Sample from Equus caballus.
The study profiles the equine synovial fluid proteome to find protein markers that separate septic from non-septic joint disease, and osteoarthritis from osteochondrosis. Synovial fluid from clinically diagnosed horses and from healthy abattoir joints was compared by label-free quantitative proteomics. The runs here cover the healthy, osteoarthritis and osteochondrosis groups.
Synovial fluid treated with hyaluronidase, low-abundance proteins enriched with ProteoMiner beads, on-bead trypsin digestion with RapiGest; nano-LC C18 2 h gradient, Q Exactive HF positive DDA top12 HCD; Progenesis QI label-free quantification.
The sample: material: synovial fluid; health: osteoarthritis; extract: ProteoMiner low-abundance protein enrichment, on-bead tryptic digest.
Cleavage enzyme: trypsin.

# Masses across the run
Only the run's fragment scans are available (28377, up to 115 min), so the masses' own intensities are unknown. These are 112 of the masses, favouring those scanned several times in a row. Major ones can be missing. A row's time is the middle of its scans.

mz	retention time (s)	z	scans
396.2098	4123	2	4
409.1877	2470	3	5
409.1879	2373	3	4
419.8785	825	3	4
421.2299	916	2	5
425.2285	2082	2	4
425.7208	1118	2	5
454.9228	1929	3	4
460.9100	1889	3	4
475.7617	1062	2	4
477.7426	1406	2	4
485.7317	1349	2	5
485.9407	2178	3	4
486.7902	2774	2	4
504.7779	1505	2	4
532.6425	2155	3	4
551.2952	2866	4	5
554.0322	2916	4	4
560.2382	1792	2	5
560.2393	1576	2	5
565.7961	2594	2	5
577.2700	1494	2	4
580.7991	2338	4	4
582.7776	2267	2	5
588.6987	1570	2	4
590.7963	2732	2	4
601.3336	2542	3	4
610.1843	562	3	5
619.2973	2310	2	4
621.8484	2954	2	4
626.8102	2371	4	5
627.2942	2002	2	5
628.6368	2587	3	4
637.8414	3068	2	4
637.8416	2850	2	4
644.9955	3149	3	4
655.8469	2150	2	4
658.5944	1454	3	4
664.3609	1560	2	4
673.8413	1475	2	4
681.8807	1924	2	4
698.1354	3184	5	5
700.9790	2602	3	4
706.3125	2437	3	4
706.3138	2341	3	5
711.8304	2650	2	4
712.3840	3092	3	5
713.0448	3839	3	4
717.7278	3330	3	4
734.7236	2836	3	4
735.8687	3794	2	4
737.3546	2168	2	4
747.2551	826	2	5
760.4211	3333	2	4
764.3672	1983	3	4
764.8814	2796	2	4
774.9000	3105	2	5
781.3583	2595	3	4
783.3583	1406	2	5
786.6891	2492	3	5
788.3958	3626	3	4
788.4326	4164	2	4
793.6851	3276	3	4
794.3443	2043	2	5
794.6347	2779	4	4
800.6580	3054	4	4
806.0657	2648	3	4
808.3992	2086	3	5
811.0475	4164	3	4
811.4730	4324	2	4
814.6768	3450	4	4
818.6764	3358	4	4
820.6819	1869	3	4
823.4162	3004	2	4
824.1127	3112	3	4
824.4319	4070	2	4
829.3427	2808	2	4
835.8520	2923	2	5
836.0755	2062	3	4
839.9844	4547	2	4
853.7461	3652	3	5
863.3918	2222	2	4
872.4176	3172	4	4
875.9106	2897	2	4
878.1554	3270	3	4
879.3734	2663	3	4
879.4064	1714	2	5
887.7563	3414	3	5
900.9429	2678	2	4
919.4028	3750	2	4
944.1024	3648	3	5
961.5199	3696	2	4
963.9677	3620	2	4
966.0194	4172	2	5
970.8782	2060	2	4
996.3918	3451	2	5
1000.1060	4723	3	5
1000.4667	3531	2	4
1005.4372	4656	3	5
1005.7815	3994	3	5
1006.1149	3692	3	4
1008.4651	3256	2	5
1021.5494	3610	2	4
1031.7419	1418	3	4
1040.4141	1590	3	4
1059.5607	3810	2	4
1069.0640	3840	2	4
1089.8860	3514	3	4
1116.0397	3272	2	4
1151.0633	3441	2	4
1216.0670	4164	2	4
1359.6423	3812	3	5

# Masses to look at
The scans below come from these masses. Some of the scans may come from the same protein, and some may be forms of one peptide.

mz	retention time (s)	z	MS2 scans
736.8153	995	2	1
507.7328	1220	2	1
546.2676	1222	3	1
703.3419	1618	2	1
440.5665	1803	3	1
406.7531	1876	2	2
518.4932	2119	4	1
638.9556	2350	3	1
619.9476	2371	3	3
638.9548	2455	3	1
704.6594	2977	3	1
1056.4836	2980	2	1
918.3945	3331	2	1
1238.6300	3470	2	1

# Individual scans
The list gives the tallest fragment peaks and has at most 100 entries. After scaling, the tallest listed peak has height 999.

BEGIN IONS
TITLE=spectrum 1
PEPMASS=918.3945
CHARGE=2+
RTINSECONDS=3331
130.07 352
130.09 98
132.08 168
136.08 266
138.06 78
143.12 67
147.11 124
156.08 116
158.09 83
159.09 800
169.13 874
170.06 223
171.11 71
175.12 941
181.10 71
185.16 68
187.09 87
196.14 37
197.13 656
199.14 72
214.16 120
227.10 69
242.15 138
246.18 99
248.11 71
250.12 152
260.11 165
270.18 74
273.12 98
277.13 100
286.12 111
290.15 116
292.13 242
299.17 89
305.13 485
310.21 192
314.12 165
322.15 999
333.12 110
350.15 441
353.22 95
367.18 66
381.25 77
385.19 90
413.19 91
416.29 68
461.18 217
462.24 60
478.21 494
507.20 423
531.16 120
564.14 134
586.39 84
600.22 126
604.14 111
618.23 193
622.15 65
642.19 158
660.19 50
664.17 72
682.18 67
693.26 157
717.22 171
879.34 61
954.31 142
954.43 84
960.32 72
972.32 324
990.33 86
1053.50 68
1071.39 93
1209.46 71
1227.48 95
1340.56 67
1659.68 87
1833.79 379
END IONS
Candidate sequences:
* WYQIGVVSWGEGC[Carbamidomethyl]DR, carrying an aluminium ion in place of three protons (+23.958 Da) at an undetermined site (90%)
Ion assignments:
322.15	a2+
175.12	y1+
159.09	Imm-W
478.21	b3+
350.15	b2+
507.20	y4+
972.32	y8-H2O+
136.08	Imm-Y
292.13	YQ internal
461.18	b3-NH3+
717.22	y6+
642.19	y5-H2O+
242.15	QI internal
214.16	QI-CO internal
290.15	y2+
273.12	y2-NH3+
1227.48	y11-H2O+
1071.39	y9-H2O+
299.17	QIG internal
990.33	y8+
158.09	y1-NH3+
270.18	IGV internal
199.14	VV internal
171.11	IG internal
143.12	IG-CO internal
1340.56	y12-H2O+
462.24	YQIG internal
660.19	y5+

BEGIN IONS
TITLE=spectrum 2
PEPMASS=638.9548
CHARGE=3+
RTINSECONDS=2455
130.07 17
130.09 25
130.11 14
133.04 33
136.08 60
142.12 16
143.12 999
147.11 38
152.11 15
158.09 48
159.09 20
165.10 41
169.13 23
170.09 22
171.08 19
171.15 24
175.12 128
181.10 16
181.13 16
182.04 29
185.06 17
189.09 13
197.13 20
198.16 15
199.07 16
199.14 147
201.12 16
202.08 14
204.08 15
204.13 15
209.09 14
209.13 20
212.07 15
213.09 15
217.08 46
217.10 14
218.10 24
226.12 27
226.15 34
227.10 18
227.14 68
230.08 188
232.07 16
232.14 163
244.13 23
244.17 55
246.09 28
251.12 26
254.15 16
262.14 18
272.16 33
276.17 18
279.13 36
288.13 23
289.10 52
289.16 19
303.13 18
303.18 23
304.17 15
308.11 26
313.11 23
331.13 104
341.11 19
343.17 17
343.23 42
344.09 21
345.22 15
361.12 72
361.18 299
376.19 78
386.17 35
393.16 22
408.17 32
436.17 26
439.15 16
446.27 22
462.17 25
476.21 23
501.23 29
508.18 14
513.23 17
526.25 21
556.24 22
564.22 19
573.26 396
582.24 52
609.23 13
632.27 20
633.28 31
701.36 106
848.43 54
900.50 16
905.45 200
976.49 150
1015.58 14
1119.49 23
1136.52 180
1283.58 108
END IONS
Candidate sequences:
* [Carbamidomethyl]-ITDNMFC[Carbamidomethyl]AGFKPDEGR (75%)
* something unlisted (25%)
Ion assignments:
143.12	a1+
573.26	y5+
361.18	y3+
905.45	y8+
230.08	DN internal
1136.52	y10+
232.14	y2+
976.49	y9+
175.12	y1+
1283.58	y11+
701.36	y6+
331.13	TDN internal
361.12	DNM internal
244.17	a2+
848.43	y7+
289.10	C[Carbamidomethyl]AG internal
158.09	y1-NH3+
217.08	TD internal
226.15	KP internal
133.04	Imm-C(cam)
272.16	b2+
633.28	p-NH3+++
501.23	b4+
246.09	NM internal
436.17	FC[Carbamidomethyl]AG internal
308.11	FC[Carbamidomethyl] internal
462.17	TDNM internal
218.10	NM-CO internal
313.11	TDN-H2O internal
476.21	y4+
1119.49	y10-NH3+
556.24	y5-NH3+
393.16	NMF internal
632.27	b5+
276.17	FK internal
343.17	y3-H2O+
232.07	C[Carbamidomethyl]A internal
254.15	b2-H2O+
439.15	MFC[Carbamidomethyl] internal
181.10	y3++
199.07	TD-H2O internal
213.09	PD internal
198.16	KP-CO internal
204.08	C[Carbamidomethyl]A-CO internal
202.08	DN-CO internal
508.18	DNMF internal
189.09	TD-CO internal

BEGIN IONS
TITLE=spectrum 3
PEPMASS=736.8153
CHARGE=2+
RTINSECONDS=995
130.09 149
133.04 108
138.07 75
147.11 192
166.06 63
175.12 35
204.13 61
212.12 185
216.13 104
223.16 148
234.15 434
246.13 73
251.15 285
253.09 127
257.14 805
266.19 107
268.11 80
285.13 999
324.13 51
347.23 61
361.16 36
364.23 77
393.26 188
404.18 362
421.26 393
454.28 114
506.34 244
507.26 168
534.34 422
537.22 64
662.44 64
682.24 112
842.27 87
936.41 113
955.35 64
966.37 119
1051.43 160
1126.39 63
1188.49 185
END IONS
Candidate sequences:
* HFHDANEDC[Carbamidomethyl]ISK (99%)
Ion assignments:
285.13	b2+
257.14	a2+
234.15	y2+
404.18	b3-H2O+
147.11	y1+
1188.49	y10+
507.26	y4+
1051.43	y9+
130.09	y1-NH3+
253.09	HD internal
966.37	b8+
936.41	y8+
133.04	Imm-C(cam)
216.13	y2-H2O+
537.22	b4+
1126.39	b9+
347.23	y3+
324.13	HDA internal
361.16	C[Carbamidomethyl]IS internal

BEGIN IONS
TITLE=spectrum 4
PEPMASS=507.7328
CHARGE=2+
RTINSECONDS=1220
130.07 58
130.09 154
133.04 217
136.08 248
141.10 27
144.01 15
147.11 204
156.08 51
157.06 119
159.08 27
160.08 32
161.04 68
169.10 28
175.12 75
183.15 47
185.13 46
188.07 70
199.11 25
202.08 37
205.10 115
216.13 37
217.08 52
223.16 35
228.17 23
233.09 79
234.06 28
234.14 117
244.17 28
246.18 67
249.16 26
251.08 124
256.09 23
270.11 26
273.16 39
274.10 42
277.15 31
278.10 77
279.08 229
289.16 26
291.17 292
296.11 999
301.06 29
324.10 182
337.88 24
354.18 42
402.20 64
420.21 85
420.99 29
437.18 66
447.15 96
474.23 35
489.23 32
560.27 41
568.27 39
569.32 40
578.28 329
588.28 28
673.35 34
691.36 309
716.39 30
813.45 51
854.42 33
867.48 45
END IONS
Candidate sequences:
* C[Carbamidomethyl]YLASEGSK (99%)
Ion assignments:
296.11	a2+
578.28	y6+
691.36	y7+
291.17	y3+
136.08	Imm-Y
133.04	a1+
147.11	y1+
324.10	b2+
130.09	y1-NH3+
234.14	y2+
420.21	y4+
437.18	b3+
402.20	y4-H2O+
217.08	SE internal
185.13	LA internal
274.10	SEG internal
560.27	y6-H2O+
273.16	y3-H2O+
216.13	y2-H2O+
673.35	y7-H2O+
854.42	y8+
489.23	y5-H2O+
277.15	YL internal
159.08	AS internal
249.16	YL-CO internal
256.09	SEG-H2O internal

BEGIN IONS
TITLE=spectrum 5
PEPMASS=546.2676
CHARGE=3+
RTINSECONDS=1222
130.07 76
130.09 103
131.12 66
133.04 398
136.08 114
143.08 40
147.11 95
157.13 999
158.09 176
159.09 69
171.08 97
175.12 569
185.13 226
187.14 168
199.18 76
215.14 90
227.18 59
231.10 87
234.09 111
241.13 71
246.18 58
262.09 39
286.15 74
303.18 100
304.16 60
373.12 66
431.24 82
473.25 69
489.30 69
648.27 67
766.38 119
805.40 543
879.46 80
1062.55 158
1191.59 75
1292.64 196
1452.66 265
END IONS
Candidate sequences:
* ALC[Carbamidomethyl]TETRPYNQGAR (99%)
Ion assignments:
157.13	a2+
175.12	y1+
805.40	y7+
133.04	Imm-C(cam)
1452.66	y12+
185.13	b2+
1292.64	y11+
158.09	y1-NH3+
1062.55	y9+
136.08	Imm-Y
234.09	C[Carbamidomethyl]T-CO internal
303.18	y3+
231.10	TE internal
431.24	y4+
1191.59	y10+
286.15	y3-NH3+
262.09	C[Carbamidomethyl]T internal

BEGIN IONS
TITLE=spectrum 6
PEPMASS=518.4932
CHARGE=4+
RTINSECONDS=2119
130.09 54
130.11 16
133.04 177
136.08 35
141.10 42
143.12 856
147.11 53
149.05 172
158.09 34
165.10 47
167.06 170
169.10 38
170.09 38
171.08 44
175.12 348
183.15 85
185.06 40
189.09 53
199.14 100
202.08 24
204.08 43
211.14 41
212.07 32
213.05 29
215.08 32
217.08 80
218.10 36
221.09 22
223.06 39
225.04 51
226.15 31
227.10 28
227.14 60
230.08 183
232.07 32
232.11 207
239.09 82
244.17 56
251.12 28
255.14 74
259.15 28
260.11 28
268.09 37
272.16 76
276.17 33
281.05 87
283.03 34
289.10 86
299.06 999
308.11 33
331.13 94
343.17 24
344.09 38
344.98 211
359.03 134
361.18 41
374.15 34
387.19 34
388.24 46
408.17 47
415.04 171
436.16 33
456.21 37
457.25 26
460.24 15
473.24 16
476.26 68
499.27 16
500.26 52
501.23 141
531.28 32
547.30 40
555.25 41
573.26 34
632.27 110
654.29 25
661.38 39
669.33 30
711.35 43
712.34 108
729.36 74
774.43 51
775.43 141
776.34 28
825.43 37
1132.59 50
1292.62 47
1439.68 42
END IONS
Candidate sequences:
* [Carbamidomethyl]-ITDNMFC[Carbamidomethyl]AGFKPDEGRR (75%)
* something unlisted (25%)
Ion assignments:
143.12	a1+
175.12	y1+
133.04	Imm-C(cam)
501.23	b4+
632.27	b5+
712.34	y6-NH3+
331.13	TDN internal
289.10	C[Carbamidomethyl]AG internal
272.16	b2+
729.36	y6+
244.17	a2+
130.09	y3+++
500.26	y4-NH3+
1132.59	y10+
1292.62	y11+
388.24	y3+
711.35	y6-H2O+
1439.68	y12+
555.25	PDEGR internal
158.09	y1-NH3+
387.19	b3+
436.16	FC[Carbamidomethyl]AG internal
531.28	y9++
259.15	y4++
343.17	EGR internal
473.24	a4+
499.27	y4-H2O+

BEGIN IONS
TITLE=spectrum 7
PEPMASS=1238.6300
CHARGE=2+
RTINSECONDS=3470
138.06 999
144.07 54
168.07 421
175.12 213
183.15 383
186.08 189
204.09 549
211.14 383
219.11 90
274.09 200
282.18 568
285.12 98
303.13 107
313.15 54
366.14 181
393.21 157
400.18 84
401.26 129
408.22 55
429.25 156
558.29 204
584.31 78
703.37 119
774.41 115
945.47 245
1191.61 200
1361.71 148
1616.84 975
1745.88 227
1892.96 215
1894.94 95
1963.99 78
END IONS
Candidate sequences:
* SSQPLAFEPSAGIFVGNAGATGLER (99%)
Ion assignments:
1616.84	y17+
282.18	PLA internal
945.47	y10+
1745.88	y18+
1892.96	y19+
175.12	y1+
558.29	y5-NH3+
1191.61	y12+
429.25	PLAF internal
1361.71	y14+
703.37	y7+
774.41	y8+
303.13	b3+
285.12	b3-H2O+
400.18	b4+
1963.99	y20+
584.31	b6+
313.15	SQP internal

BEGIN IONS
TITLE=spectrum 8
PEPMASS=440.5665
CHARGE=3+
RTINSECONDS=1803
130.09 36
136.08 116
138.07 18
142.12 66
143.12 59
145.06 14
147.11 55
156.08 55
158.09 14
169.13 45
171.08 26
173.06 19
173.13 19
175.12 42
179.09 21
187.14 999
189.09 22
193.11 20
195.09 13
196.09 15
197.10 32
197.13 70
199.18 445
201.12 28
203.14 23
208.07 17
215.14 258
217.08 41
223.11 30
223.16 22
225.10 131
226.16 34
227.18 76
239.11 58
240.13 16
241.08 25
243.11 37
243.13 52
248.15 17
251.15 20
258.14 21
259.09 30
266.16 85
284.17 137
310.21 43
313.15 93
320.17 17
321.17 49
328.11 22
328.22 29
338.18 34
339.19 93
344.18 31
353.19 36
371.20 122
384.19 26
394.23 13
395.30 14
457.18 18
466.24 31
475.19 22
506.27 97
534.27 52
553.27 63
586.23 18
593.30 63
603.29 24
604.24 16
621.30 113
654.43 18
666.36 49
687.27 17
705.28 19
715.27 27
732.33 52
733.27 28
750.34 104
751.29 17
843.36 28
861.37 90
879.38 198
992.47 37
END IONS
Candidate sequences:
* ITILRGNHESR plus an aluminium ion in place of three protons (+23.958 Da), site not determined (30%)
* ITLLRGNHESR with an aluminium ion in place of three protons (+23.958 Da); the site is not settled (30%)
* ITLIRGNHESR with an aluminium ion in place of three protons (+23.958 Da) (unlocalised) (30%)
* something unlisted (10%)
I/L variants: identical fragment masses.
Ion assignments, assuming the first:
187.14	a2+
215.14	b2+
879.38	y7+
861.37	y7-H2O+
197.13	b2-H2O+
553.27	y9++
310.21	b3-H2O+
175.12	y1+
992.47	y8+
328.22	b3+
654.43	b6+
158.09	y1-NH3+

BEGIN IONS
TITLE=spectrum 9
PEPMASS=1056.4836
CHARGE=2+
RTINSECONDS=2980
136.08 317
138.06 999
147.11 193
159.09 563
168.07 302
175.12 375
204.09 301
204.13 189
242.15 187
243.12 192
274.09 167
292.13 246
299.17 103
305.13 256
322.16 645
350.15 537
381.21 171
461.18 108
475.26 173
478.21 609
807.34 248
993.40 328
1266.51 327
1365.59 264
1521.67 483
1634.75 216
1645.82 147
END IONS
Compared with scan 1, this peptide measures about 276.18 Da heavier. The peaks in common include that scan's b2+ and b3+. Shifted by that mass: scan 1's y6+ to 993.40 (y9+ here), y8+ to 1266.51 (y11+ here).
Candidate sequences:
* WYQIGVVSWGEGC[Carbamidomethyl]DRN[Deamidated]GK (98%)
Ion assignments:
322.16	a2+
478.21	b3+
159.09	Imm-W
350.15	b2+
1521.67	y14+
993.40	y9+
1266.51	y11+
136.08	Imm-Y
1365.59	y12+
807.34	y7+
292.13	YQ internal
1634.75	y15+
147.11	y1+
204.13	y2+
242.15	QI internal
475.26	y4+
461.18	b3-NH3+
299.17	QIG internal

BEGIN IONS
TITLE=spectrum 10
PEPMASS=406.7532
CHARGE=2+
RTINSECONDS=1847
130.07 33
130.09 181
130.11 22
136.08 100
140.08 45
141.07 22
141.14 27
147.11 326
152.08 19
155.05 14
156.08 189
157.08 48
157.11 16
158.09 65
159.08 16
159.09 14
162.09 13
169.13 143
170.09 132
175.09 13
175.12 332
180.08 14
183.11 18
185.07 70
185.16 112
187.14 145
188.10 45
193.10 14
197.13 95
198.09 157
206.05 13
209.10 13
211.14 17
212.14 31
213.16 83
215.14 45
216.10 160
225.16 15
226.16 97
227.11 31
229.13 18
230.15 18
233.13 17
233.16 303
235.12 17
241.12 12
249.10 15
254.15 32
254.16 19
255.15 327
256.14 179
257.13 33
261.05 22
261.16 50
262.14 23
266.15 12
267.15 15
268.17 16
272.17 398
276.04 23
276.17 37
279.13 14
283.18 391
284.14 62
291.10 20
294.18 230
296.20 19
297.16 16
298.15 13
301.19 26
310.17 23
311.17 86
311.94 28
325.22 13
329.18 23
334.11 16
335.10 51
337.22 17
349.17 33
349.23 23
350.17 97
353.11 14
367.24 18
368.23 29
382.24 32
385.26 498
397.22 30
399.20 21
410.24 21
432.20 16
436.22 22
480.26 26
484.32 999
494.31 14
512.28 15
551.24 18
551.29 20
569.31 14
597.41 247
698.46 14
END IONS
Candidate sequences:
* GGTLVIPR (99%)
Ion assignments:
484.32	y4+
385.26	y3+
272.17	y2+
175.12	y1+
255.15	y2-NH3+
597.41	y5+
216.10	b3+
198.09	b3-H2O+
187.14	TL-CO internal
185.16	LV-CO internal
197.13	TL-H2O internal
311.17	b4-H2O+
213.16	LV internal
158.09	y1-NH3+
188.10	a3+
215.14	TL internal
368.23	y3-NH3+
301.19	a4+
329.18	b4+
141.07	GT-H2O internal
410.24	b5-H2O+
254.16	y2-H2O+
367.24	y3-H2O+
211.14	IP internal
159.08	GT internal
157.11	y1-H2O+
698.46	y6+

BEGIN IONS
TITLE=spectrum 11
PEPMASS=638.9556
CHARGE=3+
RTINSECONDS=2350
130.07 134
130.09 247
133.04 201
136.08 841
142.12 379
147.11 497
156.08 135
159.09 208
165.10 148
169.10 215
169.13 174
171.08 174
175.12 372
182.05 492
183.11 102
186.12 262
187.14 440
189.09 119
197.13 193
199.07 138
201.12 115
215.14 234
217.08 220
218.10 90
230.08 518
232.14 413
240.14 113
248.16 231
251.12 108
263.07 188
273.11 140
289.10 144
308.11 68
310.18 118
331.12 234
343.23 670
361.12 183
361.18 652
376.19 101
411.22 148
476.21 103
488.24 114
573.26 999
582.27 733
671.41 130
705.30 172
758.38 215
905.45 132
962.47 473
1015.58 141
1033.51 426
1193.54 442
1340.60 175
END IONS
Candidate sequences:
* ITDNMFC[Carbamidomethyl]AGFK[Carbamidomethyl]PDEGR (90%)
Ion assignments:
573.26	y5+
361.18	y3+
962.47	y8+
1193.54	y10+
187.14	a2+
1033.51	y9+
232.14	y2+
175.12	y1+
331.12	TDN internal
215.14	b2+
758.38	y6+
133.04	Imm-C(cam)
197.13	b2-H2O+
361.12	DNM internal
1340.60	y11+
705.30	b6-NH3+
289.10	C[Carbamidomethyl]AG internal
905.45	y7+
476.21	y4+

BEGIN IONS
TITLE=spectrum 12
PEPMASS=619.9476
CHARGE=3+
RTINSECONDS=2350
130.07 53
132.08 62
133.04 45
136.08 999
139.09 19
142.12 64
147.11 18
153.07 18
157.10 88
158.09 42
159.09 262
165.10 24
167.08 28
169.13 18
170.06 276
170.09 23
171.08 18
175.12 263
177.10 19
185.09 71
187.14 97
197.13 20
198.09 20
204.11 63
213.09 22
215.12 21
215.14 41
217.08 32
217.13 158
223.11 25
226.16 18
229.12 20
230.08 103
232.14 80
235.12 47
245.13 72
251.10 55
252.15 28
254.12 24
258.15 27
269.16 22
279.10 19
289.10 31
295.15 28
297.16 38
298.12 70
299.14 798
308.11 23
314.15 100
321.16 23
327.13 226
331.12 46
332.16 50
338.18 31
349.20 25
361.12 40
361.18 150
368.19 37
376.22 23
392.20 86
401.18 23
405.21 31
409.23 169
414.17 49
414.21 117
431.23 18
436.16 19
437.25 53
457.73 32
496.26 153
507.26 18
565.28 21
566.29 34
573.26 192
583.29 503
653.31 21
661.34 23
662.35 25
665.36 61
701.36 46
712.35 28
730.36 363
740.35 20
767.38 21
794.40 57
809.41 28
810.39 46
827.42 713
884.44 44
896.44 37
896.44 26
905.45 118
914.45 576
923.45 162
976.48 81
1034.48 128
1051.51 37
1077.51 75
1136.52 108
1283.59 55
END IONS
Relative to scan 11, the neutral mass is about 57.02 Da lighter. Shared peaks include that scan's b2+, y1+, y2+, y3+ and y5+. Shifted by that mass: scan 11's y6+ to 701.36, y8+ to 905.45, y9+ to 976.48, y10+ to 1136.52, y11+ to 1283.59.
Candidate sequences:
* ITDNMFC[Carbamidomethyl]AGFKPDEGR (90%)
Ion assignments:
175.12	y1+
573.26	y5+
361.18	y3+
905.45	y8+
1136.52	y10+
187.14	a2+
976.48	y9+
232.14	y2+
1283.59	y11+
701.36	y6+
133.04	Imm-C(cam)
158.09	y1-NH3+
215.14	b2+
197.13	b2-H2O+
Probable second peptide in the scan: WQEEVEVYR [z=2] - y2+ 338.18, y3+ 437.25, y4+ 566.29, y5+ 665.36, y6+ 794.40, y7+ 923.45, y8+ 1051.51

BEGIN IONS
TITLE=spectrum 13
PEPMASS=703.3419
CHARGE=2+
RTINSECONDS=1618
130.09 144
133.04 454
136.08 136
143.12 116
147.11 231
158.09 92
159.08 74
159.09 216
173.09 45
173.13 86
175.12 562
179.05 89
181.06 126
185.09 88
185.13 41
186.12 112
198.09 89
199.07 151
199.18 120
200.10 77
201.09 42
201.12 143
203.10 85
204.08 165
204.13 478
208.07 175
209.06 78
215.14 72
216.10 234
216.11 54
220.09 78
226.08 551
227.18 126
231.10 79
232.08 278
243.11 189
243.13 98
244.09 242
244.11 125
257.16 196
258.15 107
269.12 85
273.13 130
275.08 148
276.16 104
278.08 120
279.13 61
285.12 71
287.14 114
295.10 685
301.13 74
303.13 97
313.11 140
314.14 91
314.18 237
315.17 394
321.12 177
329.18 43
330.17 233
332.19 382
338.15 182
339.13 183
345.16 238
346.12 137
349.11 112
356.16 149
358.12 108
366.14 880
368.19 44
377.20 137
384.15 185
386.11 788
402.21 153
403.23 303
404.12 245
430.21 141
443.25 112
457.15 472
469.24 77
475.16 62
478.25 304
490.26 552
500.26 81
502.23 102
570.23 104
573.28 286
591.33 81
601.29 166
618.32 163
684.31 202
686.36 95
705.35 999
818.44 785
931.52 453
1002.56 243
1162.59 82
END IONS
Candidate sequences:
* ENC[Carbamidomethyl]ALLSQSAQGK (99%)
Ion assignments:
705.35	y7+
386.11	b3-H2O+
818.44	y8+
490.26	y5+
226.08	b2-H2O+
204.13	y2+
457.15	b4-H2O+
133.04	Imm-C(cam)
931.52	y9+
315.17	y3-NH3+
332.19	y3+
403.23	y4+
573.28	y11-NH3++
232.08	C[Carbamidomethyl]A internal
404.12	b3+
1002.56	y10+
244.09	b2+
345.16	C[Carbamidomethyl]AL internal
314.18	y3-H2O+
216.10	a2+
147.11	y1+
601.29	y6-NH3+
204.08	C[Carbamidomethyl]A-CO internal
618.32	y6+
275.08	NC[Carbamidomethyl] internal
130.09	y1-NH3+
201.12	LS internal
346.12	NC[Carbamidomethyl]A internal
227.18	LL internal
199.18	LL-CO internal
287.14	QSA internal
186.12	y2-H2O+
570.23	b5-H2O+
303.13	SQS internal
173.13	LS-CO internal
269.12	QSA-H2O internal
1162.59	y11+
200.10	AQ internal
159.08	SA internal
285.12	SQS-H2O internal
475.16	b4+
329.18	LSQ internal
185.13	AL internal

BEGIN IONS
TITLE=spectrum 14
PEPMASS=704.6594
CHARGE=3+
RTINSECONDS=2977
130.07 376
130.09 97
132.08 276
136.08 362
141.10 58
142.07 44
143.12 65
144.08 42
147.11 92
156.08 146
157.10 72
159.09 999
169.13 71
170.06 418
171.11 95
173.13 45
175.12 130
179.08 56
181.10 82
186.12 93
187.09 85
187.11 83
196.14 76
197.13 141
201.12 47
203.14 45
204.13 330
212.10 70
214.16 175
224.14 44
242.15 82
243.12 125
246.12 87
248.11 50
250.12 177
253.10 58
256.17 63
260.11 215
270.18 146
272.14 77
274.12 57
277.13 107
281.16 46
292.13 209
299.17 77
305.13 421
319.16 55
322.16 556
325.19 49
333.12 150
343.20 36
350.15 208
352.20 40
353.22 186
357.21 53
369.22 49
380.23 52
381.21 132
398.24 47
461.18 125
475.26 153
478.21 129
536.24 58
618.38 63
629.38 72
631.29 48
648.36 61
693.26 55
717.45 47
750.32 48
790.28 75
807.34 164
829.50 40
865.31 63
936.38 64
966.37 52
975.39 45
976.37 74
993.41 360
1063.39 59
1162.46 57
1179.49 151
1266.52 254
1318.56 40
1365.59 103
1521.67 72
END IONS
Same neutral mass as scan 9, at another charge and at about the same time. The peaks in common include scan 9's y1+, y2+, y4+, y7+, y9+, y11+, y12+ and y14+.
Candidate sequences:
* WYQIGVVSWGEGC[Carbamidomethyl]DRN[Deamidated]GK (99%)
Ion assignments:
159.09	Imm-W
322.16	a2+
136.08	Imm-Y
993.41	y9+
204.13	y2+
1266.52	y11+
292.13	YQ internal
350.15	b2+
214.16	QI-CO internal
807.34	y7+
475.26	y4+
1179.49	y10+
270.18	IGV internal
478.21	b3+
461.18	b3-NH3+
1365.59	y12+
130.09	y1-NH3+
171.11	IG internal
186.12	y2-H2O+
147.11	y1+
246.12	SW-CO internal
187.11	y2-NH3+
242.15	QI internal
299.17	QIG internal
272.14	DR internal
157.10	GV internal
1521.67	y14+
143.12	IG-CO internal
936.38	y8+
256.17	GVV internal
1162.46	y10-NH3+
274.12	SW internal
319.16	y3+
631.29	b5-NH3+
750.32	y6+
398.24	QIGV internal
975.39	y9-H2O+
343.20	GVVS internal

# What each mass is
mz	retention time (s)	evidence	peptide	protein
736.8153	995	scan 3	HFHDANEDC[Carbamidomethyl]ISK	CLEC3A
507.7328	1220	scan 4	C[Carbamidomethyl]YLASEGSK	CLEC3A
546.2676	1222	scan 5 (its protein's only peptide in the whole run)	ALC[Carbamidomethyl]TETRPYNQGAR	MRI1 (rests on one peptide)
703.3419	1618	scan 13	ENC[Carbamidomethyl]ALLSQSAQGK	CLEC3A
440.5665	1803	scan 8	ITILRGNHESR, carrying an aluminium ion in place of three protons (+23.958 Da) at an undetermined site (I or L uncertain)	PPP2CB
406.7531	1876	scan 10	GGTLVIPR	CLEC3A
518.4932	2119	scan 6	[Carbamidomethyl]-ITDNMFC[Carbamidomethyl]AGFKPDEGRR (uncertain)	Prothrombin (F7BFJ1), if the peptide is right
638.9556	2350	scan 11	ITDNMFC[Carbamidomethyl]AGFK[Carbamidomethyl]PDEGR	Prothrombin (F7BFJ1)
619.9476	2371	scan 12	ITDNMFC[Carbamidomethyl]AGFKPDEGR	Prothrombin (F7BFJ1)
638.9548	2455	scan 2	[Carbamidomethyl]-ITDNMFC[Carbamidomethyl]AGFKPDEGR (uncertain)	Prothrombin (F7BFJ1), if the peptide is right
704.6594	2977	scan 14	WYQIGVVSWGEGC[Carbamidomethyl]DRN[Deamidated]GK	Prothrombin (F7BFJ1)
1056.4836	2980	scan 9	WYQIGVVSWGEGC[Carbamidomethyl]DRN[Deamidated]GK	Prothrombin (F7BFJ1)
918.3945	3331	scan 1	WYQIGVVSWGEGC[Carbamidomethyl]DR plus an aluminium ion in place of three protons (+23.958 Da), site not determined	Prothrombin (F7BFJ1)
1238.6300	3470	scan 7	SSQPLAFEPSAGIFVGNAGATGLER	COL15A1

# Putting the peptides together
- Scans 1, 9, 11, 12 and 14: 3 peptides of Prothrombin (F2, F7BFJ1). These scans cover residues 544-559 and 582-599 of its 622 residues. Scans 2 and 6 may belong here too.
- Scans 3, 4, 10 and 13: 4 peptides of C-type lectin domain family 3 member A (CLEC3A, F7CAX0). These scans cover residues 78-106 and 165-177 of its 196 residues.